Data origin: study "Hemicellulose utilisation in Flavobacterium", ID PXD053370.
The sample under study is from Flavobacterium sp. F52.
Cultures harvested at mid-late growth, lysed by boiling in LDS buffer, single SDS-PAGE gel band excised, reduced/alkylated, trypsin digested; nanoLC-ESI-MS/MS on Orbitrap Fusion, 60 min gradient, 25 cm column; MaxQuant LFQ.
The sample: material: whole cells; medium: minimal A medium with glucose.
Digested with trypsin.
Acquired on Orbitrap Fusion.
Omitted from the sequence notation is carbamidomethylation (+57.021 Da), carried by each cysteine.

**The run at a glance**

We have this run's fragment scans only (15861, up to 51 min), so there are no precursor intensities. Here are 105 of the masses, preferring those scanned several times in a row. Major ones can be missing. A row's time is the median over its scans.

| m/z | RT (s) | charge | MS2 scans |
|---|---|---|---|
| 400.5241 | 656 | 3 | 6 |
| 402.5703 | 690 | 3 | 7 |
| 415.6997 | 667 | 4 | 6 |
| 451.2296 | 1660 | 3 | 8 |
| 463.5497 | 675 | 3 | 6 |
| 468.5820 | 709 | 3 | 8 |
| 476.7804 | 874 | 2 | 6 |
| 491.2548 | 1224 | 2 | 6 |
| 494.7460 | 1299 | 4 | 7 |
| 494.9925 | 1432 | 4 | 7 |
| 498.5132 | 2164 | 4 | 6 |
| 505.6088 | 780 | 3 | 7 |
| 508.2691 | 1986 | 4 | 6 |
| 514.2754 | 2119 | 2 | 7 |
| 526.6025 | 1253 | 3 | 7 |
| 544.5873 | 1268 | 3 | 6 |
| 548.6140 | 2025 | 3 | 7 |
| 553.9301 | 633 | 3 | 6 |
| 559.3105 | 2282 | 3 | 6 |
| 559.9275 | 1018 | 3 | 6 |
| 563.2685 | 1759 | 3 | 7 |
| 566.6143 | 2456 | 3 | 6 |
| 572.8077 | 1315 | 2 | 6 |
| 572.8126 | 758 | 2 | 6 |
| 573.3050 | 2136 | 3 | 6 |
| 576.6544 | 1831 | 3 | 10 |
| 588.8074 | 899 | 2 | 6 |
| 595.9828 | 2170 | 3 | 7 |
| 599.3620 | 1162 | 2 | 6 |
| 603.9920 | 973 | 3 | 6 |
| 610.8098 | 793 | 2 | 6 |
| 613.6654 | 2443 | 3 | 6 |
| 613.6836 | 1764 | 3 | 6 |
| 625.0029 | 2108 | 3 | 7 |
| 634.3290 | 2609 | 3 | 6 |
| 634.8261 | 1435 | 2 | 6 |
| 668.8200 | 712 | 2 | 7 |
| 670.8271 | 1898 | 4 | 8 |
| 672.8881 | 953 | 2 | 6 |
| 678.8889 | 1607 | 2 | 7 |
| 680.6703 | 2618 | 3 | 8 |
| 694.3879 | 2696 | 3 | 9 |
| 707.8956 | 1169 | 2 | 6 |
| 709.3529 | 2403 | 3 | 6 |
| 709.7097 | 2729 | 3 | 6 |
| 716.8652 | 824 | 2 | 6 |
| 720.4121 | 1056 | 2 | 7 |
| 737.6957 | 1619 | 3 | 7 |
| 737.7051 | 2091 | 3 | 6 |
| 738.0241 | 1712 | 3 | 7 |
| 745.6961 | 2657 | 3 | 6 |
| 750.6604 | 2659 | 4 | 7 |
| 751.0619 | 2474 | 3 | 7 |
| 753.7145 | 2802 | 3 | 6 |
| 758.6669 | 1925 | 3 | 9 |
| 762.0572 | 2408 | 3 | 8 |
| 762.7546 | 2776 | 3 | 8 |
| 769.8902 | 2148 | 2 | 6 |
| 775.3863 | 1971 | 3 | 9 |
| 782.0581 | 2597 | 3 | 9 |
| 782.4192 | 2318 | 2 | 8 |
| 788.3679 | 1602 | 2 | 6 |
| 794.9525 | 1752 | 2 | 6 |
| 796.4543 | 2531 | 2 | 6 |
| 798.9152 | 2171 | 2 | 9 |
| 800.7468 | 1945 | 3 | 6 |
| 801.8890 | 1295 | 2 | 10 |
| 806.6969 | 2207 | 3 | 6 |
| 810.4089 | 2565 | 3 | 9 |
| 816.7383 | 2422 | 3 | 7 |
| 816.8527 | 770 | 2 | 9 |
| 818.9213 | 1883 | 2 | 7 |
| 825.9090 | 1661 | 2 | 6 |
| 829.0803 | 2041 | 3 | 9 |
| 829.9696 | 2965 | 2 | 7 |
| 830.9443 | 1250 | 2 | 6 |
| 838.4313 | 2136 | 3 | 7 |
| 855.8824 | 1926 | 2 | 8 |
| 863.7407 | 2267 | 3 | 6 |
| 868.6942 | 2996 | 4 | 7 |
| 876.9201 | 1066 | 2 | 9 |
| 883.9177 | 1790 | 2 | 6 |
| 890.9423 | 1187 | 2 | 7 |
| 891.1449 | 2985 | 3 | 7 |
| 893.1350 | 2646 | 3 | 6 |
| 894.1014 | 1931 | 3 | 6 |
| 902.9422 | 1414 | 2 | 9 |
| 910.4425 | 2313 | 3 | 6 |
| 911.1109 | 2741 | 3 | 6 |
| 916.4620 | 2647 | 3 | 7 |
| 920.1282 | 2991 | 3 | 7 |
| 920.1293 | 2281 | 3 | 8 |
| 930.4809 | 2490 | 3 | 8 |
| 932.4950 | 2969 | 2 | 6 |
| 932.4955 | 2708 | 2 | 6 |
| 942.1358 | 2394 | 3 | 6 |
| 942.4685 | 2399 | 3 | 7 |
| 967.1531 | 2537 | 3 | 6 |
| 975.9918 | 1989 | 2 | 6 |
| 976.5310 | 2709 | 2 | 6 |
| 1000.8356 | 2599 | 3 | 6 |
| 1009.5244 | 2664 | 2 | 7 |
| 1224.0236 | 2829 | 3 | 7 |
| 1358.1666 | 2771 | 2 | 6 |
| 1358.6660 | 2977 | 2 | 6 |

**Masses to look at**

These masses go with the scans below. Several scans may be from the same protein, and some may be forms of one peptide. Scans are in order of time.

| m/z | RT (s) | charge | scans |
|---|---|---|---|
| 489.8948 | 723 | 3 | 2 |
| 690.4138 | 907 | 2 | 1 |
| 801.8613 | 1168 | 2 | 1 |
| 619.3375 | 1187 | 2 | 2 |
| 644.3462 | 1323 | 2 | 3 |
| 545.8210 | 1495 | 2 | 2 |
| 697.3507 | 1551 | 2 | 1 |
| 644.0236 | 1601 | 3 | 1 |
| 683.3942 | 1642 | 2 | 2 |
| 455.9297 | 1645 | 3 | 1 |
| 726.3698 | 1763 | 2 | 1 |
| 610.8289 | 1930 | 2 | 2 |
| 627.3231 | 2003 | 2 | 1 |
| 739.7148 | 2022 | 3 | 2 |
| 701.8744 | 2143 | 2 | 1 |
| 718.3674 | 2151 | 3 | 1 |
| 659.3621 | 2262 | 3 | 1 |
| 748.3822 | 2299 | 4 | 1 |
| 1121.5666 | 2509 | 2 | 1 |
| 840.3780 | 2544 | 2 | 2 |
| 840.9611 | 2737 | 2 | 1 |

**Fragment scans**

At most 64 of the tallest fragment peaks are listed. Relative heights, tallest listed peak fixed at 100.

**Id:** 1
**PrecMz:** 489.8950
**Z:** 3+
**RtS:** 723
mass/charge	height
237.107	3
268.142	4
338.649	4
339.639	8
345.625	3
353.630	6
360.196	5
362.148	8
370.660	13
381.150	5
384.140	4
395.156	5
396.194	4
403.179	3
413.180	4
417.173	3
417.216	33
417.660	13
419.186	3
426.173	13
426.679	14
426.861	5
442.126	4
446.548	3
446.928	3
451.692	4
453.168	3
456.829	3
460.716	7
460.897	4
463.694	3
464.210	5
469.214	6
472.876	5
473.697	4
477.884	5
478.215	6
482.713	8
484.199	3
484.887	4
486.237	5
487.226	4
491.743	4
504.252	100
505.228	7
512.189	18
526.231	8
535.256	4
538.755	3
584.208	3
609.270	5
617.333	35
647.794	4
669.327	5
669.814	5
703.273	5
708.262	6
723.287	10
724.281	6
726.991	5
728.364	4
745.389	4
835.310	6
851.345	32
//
Assignment: MDHQPNQLSGGQR
Confidence in the match: 99%
Assigned peaks: 353.630 (b(6)-NH3++), 360.196 (y(3)), 362.148 (b(6)++), 381.150 (int DHQ), 384.140 (b(3)), 417.173 (b(7)-H2O++), 417.216 (y(4)), 417.660 (b(7)-NH3++), 426.173 (b(7)++), 482.713 (b(8)++), 486.237 (y(5)-H2O), 487.226 (y(5)-NH3), 504.252 (y(5)), 512.189 (b(4)), 526.231 (b(9)++), 617.333 (y(6)), 723.287 (b(6)), 728.364 (y(7)-NH3), 745.389 (y(7)), 851.345 (b(7))

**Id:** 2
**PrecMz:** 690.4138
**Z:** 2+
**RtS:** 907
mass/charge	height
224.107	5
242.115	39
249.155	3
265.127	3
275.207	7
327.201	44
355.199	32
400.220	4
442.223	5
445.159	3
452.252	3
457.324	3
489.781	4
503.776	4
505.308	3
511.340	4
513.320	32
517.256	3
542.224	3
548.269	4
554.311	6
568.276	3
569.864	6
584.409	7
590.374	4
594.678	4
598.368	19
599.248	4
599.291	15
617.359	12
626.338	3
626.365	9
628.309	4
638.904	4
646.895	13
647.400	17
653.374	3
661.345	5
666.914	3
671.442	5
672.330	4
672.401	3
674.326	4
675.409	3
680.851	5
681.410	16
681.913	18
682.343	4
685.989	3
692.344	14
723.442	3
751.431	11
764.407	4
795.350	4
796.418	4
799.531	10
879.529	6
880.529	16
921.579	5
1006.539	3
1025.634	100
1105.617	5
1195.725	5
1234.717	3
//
Assignment: SPGIPDKSPIIKK
Confidence in the match: 99%
Assigned peaks: 224.107 (b(3)-H2O), 242.115 (b(3)), 275.207 (y(2)), 327.201 (a(4)), 355.199 (b(4)), 452.252 (b(5)), 513.320 (y(9)++), 569.864 (y(10)++), 598.368 (y(11)++), 617.359 (b(12)++), 646.895 (y(12)++), 647.400 (y(12)++ isotope), 681.410 (prec-H2O++), 681.913 (prec-NH3++), 764.407 (b(8)-H2O), 1025.634 (y(9)), 1105.617 (b(11)), 1195.725 (y(11))

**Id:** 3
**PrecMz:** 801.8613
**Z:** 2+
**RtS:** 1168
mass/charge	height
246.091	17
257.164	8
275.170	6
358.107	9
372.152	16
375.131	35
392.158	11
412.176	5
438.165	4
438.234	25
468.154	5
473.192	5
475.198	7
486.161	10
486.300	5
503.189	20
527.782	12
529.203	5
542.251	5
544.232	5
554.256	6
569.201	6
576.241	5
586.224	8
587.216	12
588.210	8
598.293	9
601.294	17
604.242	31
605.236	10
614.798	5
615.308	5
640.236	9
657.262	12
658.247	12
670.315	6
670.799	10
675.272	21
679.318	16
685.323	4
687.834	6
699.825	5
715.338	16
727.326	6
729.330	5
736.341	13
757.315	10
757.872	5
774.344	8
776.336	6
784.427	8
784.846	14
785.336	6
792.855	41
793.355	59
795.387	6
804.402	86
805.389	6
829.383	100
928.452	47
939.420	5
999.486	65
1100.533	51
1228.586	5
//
Assignment: MNEQTAVNNYYQK
Confidence in the match: 99%
Assigned peaks: 246.091 (b(2)), 275.170 (y(2)), 358.107 (b(3)-NH3), 372.152 (int NEQ), 375.131 (b(3)), 392.158 (int NNY), 438.234 (y(3)), 475.198 (a(4)), 486.161 (b(4)-NH3), 503.189 (b(4)), 542.251 (y(9)-NH3++), 576.241 (a(5)), 586.224 (b(5)-H2O), 587.216 (b(5)-NH3), 601.294 (y(4)), 604.242 (b(5)), 614.798 (y(10)++), 657.262 (b(6)-H2O), 658.247 (b(6)-NH3), 670.315 (y(11)-H2O++), 670.799 (y(11)-NH3++), 675.272 (b(6)), 679.318 (y(11)++), 715.338 (y(5)), 727.326 (y(12)-H2O++), 736.341 (y(12)++), 757.315 (b(7)-NH3), 774.344 (b(7)), 792.855 (prec-H2O++), 793.355 (prec-NH3++), 829.383 (y(6)), 928.452 (y(7)), 999.486 (y(8)), 1100.533 (y(9)), 1228.586 (y(10))

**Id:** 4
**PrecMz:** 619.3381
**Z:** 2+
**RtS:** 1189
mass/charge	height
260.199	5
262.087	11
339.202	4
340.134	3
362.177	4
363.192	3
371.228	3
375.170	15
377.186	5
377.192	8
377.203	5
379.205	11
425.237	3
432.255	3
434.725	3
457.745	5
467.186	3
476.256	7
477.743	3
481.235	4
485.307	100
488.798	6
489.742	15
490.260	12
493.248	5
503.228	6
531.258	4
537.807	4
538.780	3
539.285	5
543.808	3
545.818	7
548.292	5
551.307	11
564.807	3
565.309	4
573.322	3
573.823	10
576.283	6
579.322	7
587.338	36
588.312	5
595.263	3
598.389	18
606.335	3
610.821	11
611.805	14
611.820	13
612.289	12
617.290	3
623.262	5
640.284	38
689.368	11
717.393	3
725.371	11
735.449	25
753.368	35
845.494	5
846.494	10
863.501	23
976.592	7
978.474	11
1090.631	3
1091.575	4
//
Assignment: M[Oxidation]NLQHIPQIK
Confidence in the match: 99%
Assigned peaks: 260.199 (y(2)), 262.087 (b(2)), 339.202 (int IPQ), 371.228 (y(3)-NH3), 375.170 (b(3)), 377.192 (b(6)++), 379.205 (int LQH), 432.255 (y(7)++), 476.256 (int QHIP), 481.235 (b(8)-NH3++), 485.307 (y(4)), 488.798 (y(8)++), 489.742 (b(8)++), 493.248 (int NLQH), 503.228 (b(4)), 545.818 (y(9)++), 576.283 (b(5)-CH4SO), 587.338 (prec-CH4SO++), 598.389 (y(5)), 610.821 (prec-NH3++), 612.289 (a(5)), 623.262 (b(5)-NH3), 640.284 (b(5)), 689.368 (b(6)-CH4SO), 725.371 (a(6)), 735.449 (y(6)), 753.368 (b(6)), 846.494 (y(7)-NH3), 863.501 (y(7)), 976.592 (y(8)), 978.474 (b(8)), 1090.631 (y(9)), 1091.575 (b(9))

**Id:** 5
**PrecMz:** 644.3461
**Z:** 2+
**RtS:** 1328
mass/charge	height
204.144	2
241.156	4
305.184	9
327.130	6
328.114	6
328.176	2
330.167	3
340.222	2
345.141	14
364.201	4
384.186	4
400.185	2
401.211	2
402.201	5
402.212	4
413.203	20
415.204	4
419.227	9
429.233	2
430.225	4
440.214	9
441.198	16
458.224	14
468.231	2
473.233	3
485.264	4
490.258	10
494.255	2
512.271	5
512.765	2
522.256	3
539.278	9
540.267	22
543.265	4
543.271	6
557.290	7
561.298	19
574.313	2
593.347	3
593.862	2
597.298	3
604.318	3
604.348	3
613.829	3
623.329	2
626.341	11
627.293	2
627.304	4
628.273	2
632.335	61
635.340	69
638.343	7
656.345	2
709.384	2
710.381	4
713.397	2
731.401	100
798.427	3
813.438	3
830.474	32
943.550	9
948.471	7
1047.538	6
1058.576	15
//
Assignment: QTDLVVAAANTGK
Confidence in the match: 99%
Assigned peaks: 305.184 (y(3)), 327.130 (b(3)-H2O), 328.114 (b(3)-NH3), 330.167 (int TDL), 345.141 (b(3)), 401.211 (y(4)-H2O), 402.201 (y(4)-NH3), 419.227 (y(4)), 429.233 (int TDLV), 430.225 (a(4)), 440.214 (b(4)-H2O), 441.198 (b(4)-NH3), 458.224 (b(4)), 473.233 (y(5)-NH3), 490.258 (y(5)), 539.278 (b(5)-H2O), 540.267 (b(5)-NH3), 557.290 (b(5)), 561.298 (y(6)), 632.335 (y(7)), 635.340 (prec-H2O++), 638.343 (b(6)-H2O), 709.384 (b(7)-H2O), 710.381 (b(7)-NH3), 713.397 (y(8)-H2O), 731.401 (y(8)), 798.427 (b(8)), 813.438 (y(9)-NH3), 830.474 (y(9)), 943.550 (y(10)), 1058.576 (y(11))

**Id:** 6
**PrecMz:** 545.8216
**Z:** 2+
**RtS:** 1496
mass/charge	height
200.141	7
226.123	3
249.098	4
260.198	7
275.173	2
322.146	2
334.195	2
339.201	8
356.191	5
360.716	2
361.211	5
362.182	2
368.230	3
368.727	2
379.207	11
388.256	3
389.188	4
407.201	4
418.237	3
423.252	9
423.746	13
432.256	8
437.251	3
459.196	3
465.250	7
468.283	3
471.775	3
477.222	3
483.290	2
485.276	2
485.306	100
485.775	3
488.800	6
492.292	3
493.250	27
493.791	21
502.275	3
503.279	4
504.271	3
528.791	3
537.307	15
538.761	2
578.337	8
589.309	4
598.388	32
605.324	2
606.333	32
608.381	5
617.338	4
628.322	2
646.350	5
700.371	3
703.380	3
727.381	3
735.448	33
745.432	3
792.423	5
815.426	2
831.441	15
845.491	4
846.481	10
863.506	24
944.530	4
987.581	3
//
Relative to scan 4, the neutral mass is about 147.03 Da lighter. The peaks in common include that scan's y(2), y(4), y(5), y(6), y(7), y(7)++ and y(8)++. Shifted by that mass: scan 4's b(4) to 356.191 (b(3) here), b(5) to 493.250 (b(4) here), b(6) to 606.333 (b(5) here), b(8) to 831.441 (b(7) here), b(9) to 944.530 (b(8) here).
Assignment: NLQHIPQIK
Confidence in the match: 99%
Assigned peaks: 200.141 (a(2)), 260.198 (y(2)), 339.201 (int IPQ), 356.191 (b(3)), 368.230 (y(6)++), 379.207 (int LQH), 388.256 (y(3)), 423.746 (y(7)-NH3++), 432.256 (y(7)++), 468.283 (y(4)-NH3), 485.306 (y(4)), 488.800 (y(8)++), 492.292 (int LQHI), 493.250 (b(4)), 537.307 (prec-NH3++), 578.337 (a(5)), 589.309 (b(5)-NH3), 598.388 (y(5)), 606.333 (b(5)), 703.380 (b(6)), 735.448 (y(6)), 831.441 (b(7)), 846.481 (y(7)-NH3), 863.506 (y(7)), 944.530 (b(8))

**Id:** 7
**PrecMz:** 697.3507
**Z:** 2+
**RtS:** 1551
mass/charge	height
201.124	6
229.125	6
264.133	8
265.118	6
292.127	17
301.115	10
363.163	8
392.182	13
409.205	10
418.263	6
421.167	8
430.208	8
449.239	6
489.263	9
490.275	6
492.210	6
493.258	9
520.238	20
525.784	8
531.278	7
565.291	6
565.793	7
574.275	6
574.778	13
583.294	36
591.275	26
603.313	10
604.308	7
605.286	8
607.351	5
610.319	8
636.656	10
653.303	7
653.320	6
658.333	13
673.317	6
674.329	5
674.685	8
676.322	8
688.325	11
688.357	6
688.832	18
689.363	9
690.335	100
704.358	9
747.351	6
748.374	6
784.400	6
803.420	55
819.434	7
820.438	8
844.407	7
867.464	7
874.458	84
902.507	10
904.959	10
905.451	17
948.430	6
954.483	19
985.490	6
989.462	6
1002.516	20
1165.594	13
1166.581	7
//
Assignment: VEYQAISDLNNK
Confidence in the match: 99%
Assigned peaks: 201.124 (a(2)), 264.133 (int YQ-CO), 292.127 (int YQ), 363.163 (int YQA), 392.182 (b(3)), 421.167 (int EYQ), 492.210 (int EYQA), 520.238 (b(4)), 574.778 (y(10)-NH3++), 583.294 (y(10)++), 591.275 (b(5)), 603.313 (y(5)), 673.317 (y(6)-NH3), 688.832 (prec-NH3++), 690.335 (y(6)), 704.358 (b(6)), 803.420 (y(7)), 874.458 (y(8)), 985.490 (y(9)-NH3), 1002.516 (y(9))

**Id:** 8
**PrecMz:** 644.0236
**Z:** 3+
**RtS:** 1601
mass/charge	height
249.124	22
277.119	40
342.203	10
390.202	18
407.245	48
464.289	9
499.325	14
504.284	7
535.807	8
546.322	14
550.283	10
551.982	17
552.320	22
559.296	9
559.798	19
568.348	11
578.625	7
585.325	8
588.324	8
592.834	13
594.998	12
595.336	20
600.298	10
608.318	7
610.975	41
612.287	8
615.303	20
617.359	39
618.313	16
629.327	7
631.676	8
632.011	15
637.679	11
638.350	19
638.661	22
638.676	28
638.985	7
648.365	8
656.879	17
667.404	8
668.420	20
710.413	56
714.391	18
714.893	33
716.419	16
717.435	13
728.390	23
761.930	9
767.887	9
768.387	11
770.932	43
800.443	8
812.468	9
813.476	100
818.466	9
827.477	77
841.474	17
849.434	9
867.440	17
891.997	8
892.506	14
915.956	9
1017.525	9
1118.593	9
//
Assignment: FEILDKNEKPVATLQGK
Confidence in the match: 99%
Assigned peaks: 249.124 (a(2)), 277.119 (b(2)), 342.203 (int ILD), 390.202 (b(3)), 407.245 (y(8)++), 535.807 (y(10)++), 546.322 (y(5)), 550.283 (b(9)-H2O++), 559.296 (b(9)++), 592.834 (y(11)++), 594.998 (y(16)+++), 595.336 (y(16)+++ isotope), 600.298 (b(5)-H2O), 617.359 (y(6)), 618.313 (b(5)), 638.350 (prec-NH3+++), 656.879 (y(12)++), 714.391 (y(13)++), 716.419 (y(7)), 728.390 (b(6)-H2O), 761.930 (y(14)-H2O++), 770.932 (y(14)++), 813.476 (y(8)), 818.466 (y(15)-H2O++), 827.477 (y(15)++), 891.997 (y(16)++), 892.506 (y(16)++ isotope)

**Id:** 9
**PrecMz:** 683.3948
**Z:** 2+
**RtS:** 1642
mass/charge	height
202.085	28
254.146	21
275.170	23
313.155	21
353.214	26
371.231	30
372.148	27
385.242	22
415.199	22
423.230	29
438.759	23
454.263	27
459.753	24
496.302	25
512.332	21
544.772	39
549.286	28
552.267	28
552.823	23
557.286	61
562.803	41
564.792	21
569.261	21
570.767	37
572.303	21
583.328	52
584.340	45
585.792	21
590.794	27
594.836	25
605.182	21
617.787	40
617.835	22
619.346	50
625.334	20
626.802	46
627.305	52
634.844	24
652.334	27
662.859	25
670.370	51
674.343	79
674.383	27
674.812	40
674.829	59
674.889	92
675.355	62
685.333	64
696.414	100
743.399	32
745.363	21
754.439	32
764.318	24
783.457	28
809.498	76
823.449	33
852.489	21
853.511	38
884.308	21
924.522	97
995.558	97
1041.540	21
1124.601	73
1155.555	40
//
Assignment: KLEADLISIAHR
Confidence in the match: 99%
Assigned peaks: 353.214 (b(3)-H2O), 371.231 (b(3)), 385.242 (int ISIA), 496.302 (y(4)), 557.286 (b(5)), 562.803 (y(10)++), 583.328 (y(5)), 619.346 (y(11)++), 670.370 (b(6)), 674.383 (prec-H2O++), 674.889 (prec-NH3++), 696.414 (y(6)), 783.457 (b(7)), 809.498 (y(7)), 852.489 (b(8)-H2O), 924.522 (y(8)), 995.558 (y(9)), 1124.601 (y(10))

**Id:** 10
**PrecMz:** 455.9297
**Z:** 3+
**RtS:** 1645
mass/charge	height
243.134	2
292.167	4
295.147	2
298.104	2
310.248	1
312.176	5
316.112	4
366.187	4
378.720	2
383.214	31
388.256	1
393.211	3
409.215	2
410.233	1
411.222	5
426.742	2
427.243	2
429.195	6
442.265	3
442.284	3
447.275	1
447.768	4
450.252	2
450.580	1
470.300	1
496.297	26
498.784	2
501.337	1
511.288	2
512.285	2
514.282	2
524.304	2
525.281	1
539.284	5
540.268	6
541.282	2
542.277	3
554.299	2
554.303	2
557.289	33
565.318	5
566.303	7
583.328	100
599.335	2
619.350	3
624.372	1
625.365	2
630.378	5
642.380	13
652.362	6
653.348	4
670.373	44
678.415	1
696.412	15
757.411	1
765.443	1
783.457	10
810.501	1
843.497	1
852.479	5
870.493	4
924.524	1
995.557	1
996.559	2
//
The same neutral mass as scan 9, at another charge and at about the same time. The peaks in common include scan 9's b(6), b(7), y(4), y(5), y(6), y(8), y(9) and y(11)++.
Assignment: KLEADLISIAHR
Confidence in the match: 99%
Assigned peaks: 243.134 (int LE), 292.167 (y(5)++), 295.147 (y(2)-NH3), 298.104 (int EAD-H2O), 312.176 (y(2)), 316.112 (int EAD), 366.187 (y(3)-NH3), 383.214 (y(3)), 409.215 (int SIAH), 426.742 (b(8)-H2O++), 429.195 (int LEAD), 442.265 (b(4)), 450.252 (prec-NH3+++), 496.297 (y(4)), 539.284 (b(5)-H2O), 540.268 (b(5)-NH3), 557.289 (b(5)), 565.318 (y(5)-H2O), 566.303 (y(5)-NH3), 583.328 (y(5)), 619.350 (y(11)++), 642.380 (a(6)), 652.362 (b(6)-H2O), 653.348 (b(6)-NH3), 670.373 (b(6)), 696.412 (y(6)), 765.443 (b(7)-H2O), 783.457 (b(7)), 852.479 (b(8)-H2O), 870.493 (b(8)), 924.524 (y(8)), 995.557 (y(9))

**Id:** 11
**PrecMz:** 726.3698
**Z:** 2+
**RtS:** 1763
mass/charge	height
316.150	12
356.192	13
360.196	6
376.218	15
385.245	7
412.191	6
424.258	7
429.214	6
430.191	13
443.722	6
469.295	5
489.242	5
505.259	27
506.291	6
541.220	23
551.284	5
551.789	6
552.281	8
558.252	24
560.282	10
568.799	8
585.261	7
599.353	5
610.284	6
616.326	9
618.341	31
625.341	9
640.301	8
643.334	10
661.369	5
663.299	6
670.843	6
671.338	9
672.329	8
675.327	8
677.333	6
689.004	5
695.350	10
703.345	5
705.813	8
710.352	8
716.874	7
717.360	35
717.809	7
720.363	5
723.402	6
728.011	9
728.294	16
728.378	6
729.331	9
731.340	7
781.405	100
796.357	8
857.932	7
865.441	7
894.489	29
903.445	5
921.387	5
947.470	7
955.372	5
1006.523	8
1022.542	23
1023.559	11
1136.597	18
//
Assignment: SDINQLYLETQK
Confidence in the match: 99%
Assigned peaks: 316.150 (b(3)), 356.192 (int INQ), 376.218 (y(3)), 430.191 (b(4)), 505.259 (y(4)), 541.220 (b(5)-NH3), 558.252 (b(5)), 560.282 (y(9)-NH3++), 568.799 (y(9)++), 618.341 (y(5)), 625.341 (y(10)++), 643.334 (a(6)), 671.338 (b(6)), 717.360 (prec-H2O++), 781.405 (y(6)), 894.489 (y(7)), 947.470 (b(8)), 1022.542 (y(8)), 1136.597 (y(9))

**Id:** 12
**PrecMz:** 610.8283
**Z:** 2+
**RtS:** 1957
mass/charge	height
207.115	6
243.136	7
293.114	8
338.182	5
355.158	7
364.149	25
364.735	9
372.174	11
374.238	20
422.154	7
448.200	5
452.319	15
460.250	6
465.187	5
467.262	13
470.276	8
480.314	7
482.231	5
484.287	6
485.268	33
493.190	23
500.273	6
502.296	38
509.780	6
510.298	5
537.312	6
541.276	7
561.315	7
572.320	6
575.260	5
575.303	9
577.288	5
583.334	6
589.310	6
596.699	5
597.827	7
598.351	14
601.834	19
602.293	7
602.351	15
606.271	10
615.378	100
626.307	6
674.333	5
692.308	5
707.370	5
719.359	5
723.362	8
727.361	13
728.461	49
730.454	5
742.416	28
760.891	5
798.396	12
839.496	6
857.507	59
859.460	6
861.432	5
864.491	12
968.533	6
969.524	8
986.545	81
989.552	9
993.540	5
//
Assignment: AYEEILQNIK
Confidence in the match: 99%
Assigned peaks: 207.115 (a(2)), 293.114 (int YE), 364.149 (b(3)), 364.735 (y(6)++), 372.174 (int EEI), 374.238 (y(3)), 422.154 (int YEE), 484.287 (y(4)-H2O), 485.268 (y(4)-NH3), 493.190 (b(4)), 502.296 (y(4)), 575.303 (y(9)++), 598.351 (y(5)-NH3), 606.271 (b(5)), 615.378 (y(5)), 719.359 (b(6)), 728.461 (y(6)), 839.496 (y(7)-H2O), 857.507 (y(7)), 968.533 (y(8)-H2O), 969.524 (y(8)-NH3), 986.545 (y(8))

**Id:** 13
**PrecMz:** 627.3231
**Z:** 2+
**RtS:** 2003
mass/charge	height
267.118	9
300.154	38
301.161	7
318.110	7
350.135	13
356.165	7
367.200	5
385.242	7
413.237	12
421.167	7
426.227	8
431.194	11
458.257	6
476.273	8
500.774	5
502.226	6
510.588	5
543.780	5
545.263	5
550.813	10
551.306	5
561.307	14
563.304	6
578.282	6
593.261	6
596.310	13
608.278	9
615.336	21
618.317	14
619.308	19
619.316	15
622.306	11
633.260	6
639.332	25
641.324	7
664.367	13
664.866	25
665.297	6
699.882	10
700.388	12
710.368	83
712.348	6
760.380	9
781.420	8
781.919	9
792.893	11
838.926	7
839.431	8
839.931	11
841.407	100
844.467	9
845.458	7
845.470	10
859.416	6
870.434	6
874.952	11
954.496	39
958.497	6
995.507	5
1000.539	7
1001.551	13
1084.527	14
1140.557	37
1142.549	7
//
Assignment: IGEIMAYELSK
Confidence in the match: 99%
Assigned peaks: 300.154 (b(3)), 385.242 (a(4)), 413.237 (b(4)), 431.194 (int GEIM), 458.257 (y(4)-H2O), 476.273 (y(4)), 618.317 (prec-H2O++), 622.306 (y(5)-NH3), 639.332 (y(5)), 710.368 (y(6)), 841.407 (y(7)), 954.496 (y(8)), 1140.557 (y(10))

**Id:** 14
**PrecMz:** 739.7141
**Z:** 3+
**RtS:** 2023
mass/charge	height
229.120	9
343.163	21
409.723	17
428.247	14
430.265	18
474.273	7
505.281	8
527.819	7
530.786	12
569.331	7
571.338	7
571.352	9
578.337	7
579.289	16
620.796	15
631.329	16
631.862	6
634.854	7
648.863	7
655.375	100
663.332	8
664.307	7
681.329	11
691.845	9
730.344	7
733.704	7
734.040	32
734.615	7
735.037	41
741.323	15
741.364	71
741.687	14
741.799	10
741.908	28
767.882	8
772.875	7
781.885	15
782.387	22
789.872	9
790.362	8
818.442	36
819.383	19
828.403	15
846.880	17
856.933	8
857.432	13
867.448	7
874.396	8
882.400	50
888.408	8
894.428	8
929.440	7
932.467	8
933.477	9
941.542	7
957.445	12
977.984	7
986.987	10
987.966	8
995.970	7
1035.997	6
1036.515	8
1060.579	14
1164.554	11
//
Assignment: RFDYVFETVNKYPGAPSVK
Confidence in the match: 90%
Assigned peaks: 409.723 (y(8)++), 430.265 (y(4)), 530.786 (y(10)++), 579.289 (b(9)++), 655.375 (y(7)), 663.332 (b(5)-H2O), 664.307 (b(5)-NH3), 681.329 (b(5)), 691.845 (b(11)-NH3++), 733.704 (prec-H2O+++), 734.040 (prec-NH3+++), 772.875 (b(12)-H2O++), 781.885 (b(12)++), 782.387 (b(12)++ isotope), 818.442 (y(8)), 828.403 (b(6)), 894.428 (b(15)++), 957.445 (b(7)), 1060.579 (y(10))

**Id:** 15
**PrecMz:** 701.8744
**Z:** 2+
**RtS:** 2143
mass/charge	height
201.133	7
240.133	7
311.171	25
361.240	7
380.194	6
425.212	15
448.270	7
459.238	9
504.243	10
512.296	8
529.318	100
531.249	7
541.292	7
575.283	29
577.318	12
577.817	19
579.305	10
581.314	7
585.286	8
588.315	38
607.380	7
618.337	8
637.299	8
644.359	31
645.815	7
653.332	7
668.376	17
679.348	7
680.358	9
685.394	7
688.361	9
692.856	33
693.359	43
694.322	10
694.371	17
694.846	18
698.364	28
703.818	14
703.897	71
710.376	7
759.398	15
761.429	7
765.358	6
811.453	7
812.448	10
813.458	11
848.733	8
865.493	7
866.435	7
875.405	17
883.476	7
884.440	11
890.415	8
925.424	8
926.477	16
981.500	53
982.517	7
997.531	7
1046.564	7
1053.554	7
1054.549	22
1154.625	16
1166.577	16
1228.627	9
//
Assignment: DIFQAIADPTRR
Confidence in the match: 99%
Assigned peaks: 504.243 (b(4)), 512.296 (y(4)-NH3), 529.318 (y(4)), 575.283 (b(5)), 579.305 (y(10)-NH3++), 688.361 (b(6)), 693.359 (prec-NH3++), 698.364 (y(6)-NH3), 759.398 (b(7)), 811.453 (y(7)-NH3), 1228.627 (b(11))

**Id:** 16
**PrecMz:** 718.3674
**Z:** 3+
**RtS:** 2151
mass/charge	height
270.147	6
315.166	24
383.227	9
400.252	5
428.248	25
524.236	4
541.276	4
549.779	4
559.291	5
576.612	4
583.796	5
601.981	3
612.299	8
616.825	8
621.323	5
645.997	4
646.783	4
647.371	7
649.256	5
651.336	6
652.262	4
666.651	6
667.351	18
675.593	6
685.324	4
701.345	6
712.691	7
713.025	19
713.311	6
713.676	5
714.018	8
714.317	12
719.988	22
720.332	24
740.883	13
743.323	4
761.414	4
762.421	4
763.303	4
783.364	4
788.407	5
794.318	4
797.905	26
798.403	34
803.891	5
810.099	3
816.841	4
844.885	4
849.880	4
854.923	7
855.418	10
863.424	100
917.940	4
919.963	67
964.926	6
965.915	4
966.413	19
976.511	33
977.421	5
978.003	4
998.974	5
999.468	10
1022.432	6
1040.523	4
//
Assignment: SNLLMNFTVDKENSTVNVK
Confidence in the match: 99%
Assigned peaks: 315.166 (b(3)), 400.252 (a(4)), 428.248 (b(4)), 541.276 (b(5)-H2O), 559.291 (b(5)), 616.825 (y(11)++), 647.371 (y(6)), 667.351 (y(12)++), 712.691 (prec-NH3+++), 740.883 (y(13)++), 761.414 (y(7)), 797.905 (y(14)++), 798.403 (y(14)++ isotope), 863.424 (y(15)++), 919.963 (y(16)++), 976.511 (y(17)++)

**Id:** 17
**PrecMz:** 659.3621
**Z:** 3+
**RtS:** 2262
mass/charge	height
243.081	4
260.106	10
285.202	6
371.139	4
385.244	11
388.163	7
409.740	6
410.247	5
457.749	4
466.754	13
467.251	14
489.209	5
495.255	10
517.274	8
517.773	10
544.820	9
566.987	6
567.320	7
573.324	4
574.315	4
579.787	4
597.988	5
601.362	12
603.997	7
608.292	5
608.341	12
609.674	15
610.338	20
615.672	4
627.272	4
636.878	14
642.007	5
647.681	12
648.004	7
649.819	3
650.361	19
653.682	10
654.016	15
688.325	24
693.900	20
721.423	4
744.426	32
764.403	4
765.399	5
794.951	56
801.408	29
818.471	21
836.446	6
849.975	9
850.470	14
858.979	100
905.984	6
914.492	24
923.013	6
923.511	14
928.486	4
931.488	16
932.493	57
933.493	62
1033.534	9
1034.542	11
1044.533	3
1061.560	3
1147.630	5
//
Assignment: MKQTTNAIVMIRPVAFR
Confidence in the match: 90%
Assigned peaks: 544.820 (y(9)++), 601.362 (y(10)++), 636.878 (y(11)++), 653.682 (prec-NH3+++), 654.016 (prec-NH3+++ isotope), 693.900 (y(12)++), 744.426 (y(13)++), 794.951 (y(14)++), 849.975 (y(15)-H2O++), 850.470 (y(15)-NH3++), 858.979 (y(15)++), 923.013 (y(16)++)
Probably mixed in: KSTAGGGEIIENPILSNFK, 3+, precursor 659.02. Ions: 495.255 (y(4)), 608.341 (y(5)), 688.325 (b(8)), 721.423 (y(6)), 801.408 (b(9)), 818.471 (y(7)), 914.492 (b(10)), 1061.560 (y(9))

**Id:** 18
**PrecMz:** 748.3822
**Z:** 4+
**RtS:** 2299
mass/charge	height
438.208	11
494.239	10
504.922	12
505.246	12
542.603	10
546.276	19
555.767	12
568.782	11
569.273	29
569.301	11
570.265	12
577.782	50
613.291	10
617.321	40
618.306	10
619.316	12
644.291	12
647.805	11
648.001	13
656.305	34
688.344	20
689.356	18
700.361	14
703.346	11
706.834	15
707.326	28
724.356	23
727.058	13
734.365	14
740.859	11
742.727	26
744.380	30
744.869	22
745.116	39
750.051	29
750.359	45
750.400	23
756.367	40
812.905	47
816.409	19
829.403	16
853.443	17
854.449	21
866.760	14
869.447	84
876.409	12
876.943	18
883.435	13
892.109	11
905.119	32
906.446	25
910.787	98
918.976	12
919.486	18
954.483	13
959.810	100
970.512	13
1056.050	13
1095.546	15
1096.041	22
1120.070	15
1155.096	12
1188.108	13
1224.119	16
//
Assignment: LFGDIHAQGNTVILVTHEEDIAAYAHR
Confidence in the match: 99%
Assigned peaks: 546.276 (y(4)), 568.782 (b(11)-H2O++), 569.273 (b(11)-NH3++), 577.782 (b(11)++), 617.321 (y(5)), 618.306 (b(12)-H2O++), 656.305 (y(11)++), 688.344 (y(6)), 706.834 (y(12)++), 756.367 (y(13)++), 812.905 (y(14)++), 853.443 (y(23)+++), 869.447 (y(15)++), 910.787 (y(25)+++), 918.976 (y(16)++), 959.810 (y(26)+++), 1095.546 (b(20)++), 1096.041 (b(20)++ isotope)

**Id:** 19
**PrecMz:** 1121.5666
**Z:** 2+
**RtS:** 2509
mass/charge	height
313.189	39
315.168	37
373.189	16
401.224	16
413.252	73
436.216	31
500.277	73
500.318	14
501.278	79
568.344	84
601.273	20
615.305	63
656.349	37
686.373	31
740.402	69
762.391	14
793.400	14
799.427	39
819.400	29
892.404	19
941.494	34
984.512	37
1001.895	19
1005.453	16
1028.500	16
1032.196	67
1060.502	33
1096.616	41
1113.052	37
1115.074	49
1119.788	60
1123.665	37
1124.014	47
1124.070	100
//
Assignment: AGIAVGVDGIFIETHFDPANAK
Confidence in the match: 90%
Assigned peaks: 313.189 (b(4)), 315.168 (y(3)-NH3), 500.277 (y(5)), 568.344 (b(7)), 615.305 (y(6)), 740.402 (b(9)), 762.391 (y(7)), 1113.052 (prec-NH3++)

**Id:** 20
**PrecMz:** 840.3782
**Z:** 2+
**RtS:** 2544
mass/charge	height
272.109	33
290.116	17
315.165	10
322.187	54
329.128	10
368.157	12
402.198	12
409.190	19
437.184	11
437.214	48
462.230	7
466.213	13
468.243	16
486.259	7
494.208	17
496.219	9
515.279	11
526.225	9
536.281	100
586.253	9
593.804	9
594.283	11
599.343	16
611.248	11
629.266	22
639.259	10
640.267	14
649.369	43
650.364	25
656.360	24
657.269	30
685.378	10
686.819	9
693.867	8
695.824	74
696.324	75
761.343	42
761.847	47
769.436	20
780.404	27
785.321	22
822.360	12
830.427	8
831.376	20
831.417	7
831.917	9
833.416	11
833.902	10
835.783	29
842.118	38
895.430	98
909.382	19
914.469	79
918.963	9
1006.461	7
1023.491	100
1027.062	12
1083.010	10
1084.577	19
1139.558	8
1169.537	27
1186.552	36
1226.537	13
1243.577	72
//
Assignment: GTMFGYQDMIVDFR
Confidence in the match: 99%
Assigned peaks: 272.109 (b(3)-H2O), 290.116 (b(3)), 322.187 (y(2)), 368.157 (int FGY), 409.190 (a(4)), 437.184 (b(4)), 437.214 (y(3)), 466.213 (a(5)), 494.208 (b(5)), 496.219 (int FGYQ), 536.281 (y(4)), 639.259 (b(6)-H2O), 649.369 (y(5)), 657.269 (b(6)), 686.819 (y(11)-H2O++), 695.824 (y(11)++), 696.324 (y(11)++ isotope), 761.343 (y(12)++), 761.847 (y(12)++ isotope), 780.404 (y(6)), 785.321 (b(7)), 831.376 (prec-H2O++), 895.430 (y(7)), 1006.461 (y(8)-NH3), 1023.491 (y(8)), 1169.537 (y(9)-NH3), 1186.552 (y(9)), 1243.577 (y(10))

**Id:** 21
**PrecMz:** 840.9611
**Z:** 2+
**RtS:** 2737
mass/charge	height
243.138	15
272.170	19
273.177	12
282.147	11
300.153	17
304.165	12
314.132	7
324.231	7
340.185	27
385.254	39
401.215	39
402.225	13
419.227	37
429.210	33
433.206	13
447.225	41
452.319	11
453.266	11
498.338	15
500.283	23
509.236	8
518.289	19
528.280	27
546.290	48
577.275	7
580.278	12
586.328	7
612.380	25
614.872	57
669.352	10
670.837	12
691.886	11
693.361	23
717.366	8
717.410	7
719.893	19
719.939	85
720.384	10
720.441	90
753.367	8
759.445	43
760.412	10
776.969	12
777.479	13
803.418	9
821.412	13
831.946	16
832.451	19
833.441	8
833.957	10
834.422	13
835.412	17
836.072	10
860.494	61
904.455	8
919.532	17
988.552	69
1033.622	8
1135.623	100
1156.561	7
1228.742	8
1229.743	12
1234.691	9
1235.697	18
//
Assignment: EIGFVFQTFNLLPR
Confidence in the match: 90%
Assigned peaks: 272.170 (y(2)), 282.147 (b(3)-H2O), 300.153 (b(3)), 304.165 (int GFV), 385.254 (y(3)), 419.227 (a(4)), 429.210 (b(4)-H2O), 447.225 (b(4)), 498.338 (y(4)), 528.280 (b(5)-H2O), 546.290 (b(5)), 612.380 (y(5)), 693.361 (b(6)), 719.893 (y(12)++), 759.445 (y(6)), 821.412 (b(7)), 831.946 (prec-H2O++), 832.451 (prec-NH3++), 860.494 (y(7)), 904.455 (b(8)-H2O), 988.552 (y(8)), 1135.623 (y(9)), 1234.691 (y(10))

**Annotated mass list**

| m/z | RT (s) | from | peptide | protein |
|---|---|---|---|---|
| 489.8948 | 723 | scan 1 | MDHQPNQLSGGQR | ABC transporter-like protein (A0A444W419) |
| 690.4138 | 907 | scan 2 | SPGIPDKSPIIKK | - |
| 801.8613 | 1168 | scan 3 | MNEQTAVNNYYQK | Amidinotransferase (A0ABY0M042) |
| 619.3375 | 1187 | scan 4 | M[Oxidation]NLQHIPQIK | kdsA |
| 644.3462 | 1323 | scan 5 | QTDLVVAAANTGK | kdsA |
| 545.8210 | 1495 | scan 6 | NLQHIPQIK | kdsA |
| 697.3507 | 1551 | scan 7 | VEYQAISDLNNK | Uracil phosphoribosyltransferase (A0A444W268) |
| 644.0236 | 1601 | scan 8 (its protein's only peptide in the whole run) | FEILDKNEKPVATLQGK | Scramblase (A0AAC9D103) (rests on one peptide) |
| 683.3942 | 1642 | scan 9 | KLEADLISIAHR | Uncharacterized protein (A0AAC9CZZ7) |
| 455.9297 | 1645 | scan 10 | KLEADLISIAHR | Uncharacterized protein (A0AAC9CZZ7) |
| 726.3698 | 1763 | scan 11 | SDINQLYLETQK | Uncharacterized protein (A0AAC9CZZ7) |
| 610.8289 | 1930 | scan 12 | AYEEILQNIK | - |
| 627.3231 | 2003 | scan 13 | IGEIMAYELSK | Uracil phosphoribosyltransferase (A0A444W268) |
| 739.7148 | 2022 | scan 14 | RFDYVFETVNKYPGAPSVK | Ribonuclease Z (A0AAC9CWL7) |
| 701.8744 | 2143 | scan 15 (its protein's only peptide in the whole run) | DIFQAIADPTRR | Regulatory protein ArsR (A0A1G5ERK3) (rests on one peptide) |
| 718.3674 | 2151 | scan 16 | SNLLMNFTVDKENSTVNVK | - |
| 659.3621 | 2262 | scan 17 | MKQTTNAIVMIRPVAFR | Amidinotransferase (A0ABY0M042) |
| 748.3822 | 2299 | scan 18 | LFGDIHAQGNTVILVTHEEDIAAYAHR | ABC transporter-like protein (A0A444W419) |
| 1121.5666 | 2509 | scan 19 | AGIAVGVDGIFIETHFDPANAK | kdsA |
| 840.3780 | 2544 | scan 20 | GTMFGYQDMIVDFR | kdsA |
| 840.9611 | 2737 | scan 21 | EIGFVFQTFNLLPR | ABC transporter-like protein (A0A444W419) |

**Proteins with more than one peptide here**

- Scans 1, 18 and 21: 3 peptides of ABC transporter-like protein (NU08_0077, A0A444W419, Flavobacterium anhuiense). These scans cover residues 88-101, 139-151 and 187-213 of its 230 residues.
- Scans 3 and 17: 2 peptides of Amidinotransferase (SAMN02927916_3602, A0ABY0M042, Flavobacterium anhuiense). These scans cover residues 1-30 of its 311 residues.
- Scans 4, 5, 6, 19 and 20: 5 peptides of 3-deoxy-8-phosphooctulonate synthase (kdsA, A0AAC9GKH1, Flavobacterium anhuiense). These scans cover residues 7-16, 125-137, 173-186 and 228-249 of its 278 residues.
- Scans 7 and 13: 2 peptides of Uracil phosphoribosyltransferase (NU08_0639, A0A444W268, Flavobacterium anhuiense). These scans cover residues 39-49 and 119-130 of its 217 residues.
- Scans 9, 10 and 11: 2 peptides of Uncharacterized protein (BB050_01936, A0AAC9CZZ7, Flavobacterium anhuiense). These scans cover residues 4-15 and 23-34 of its 340 residues.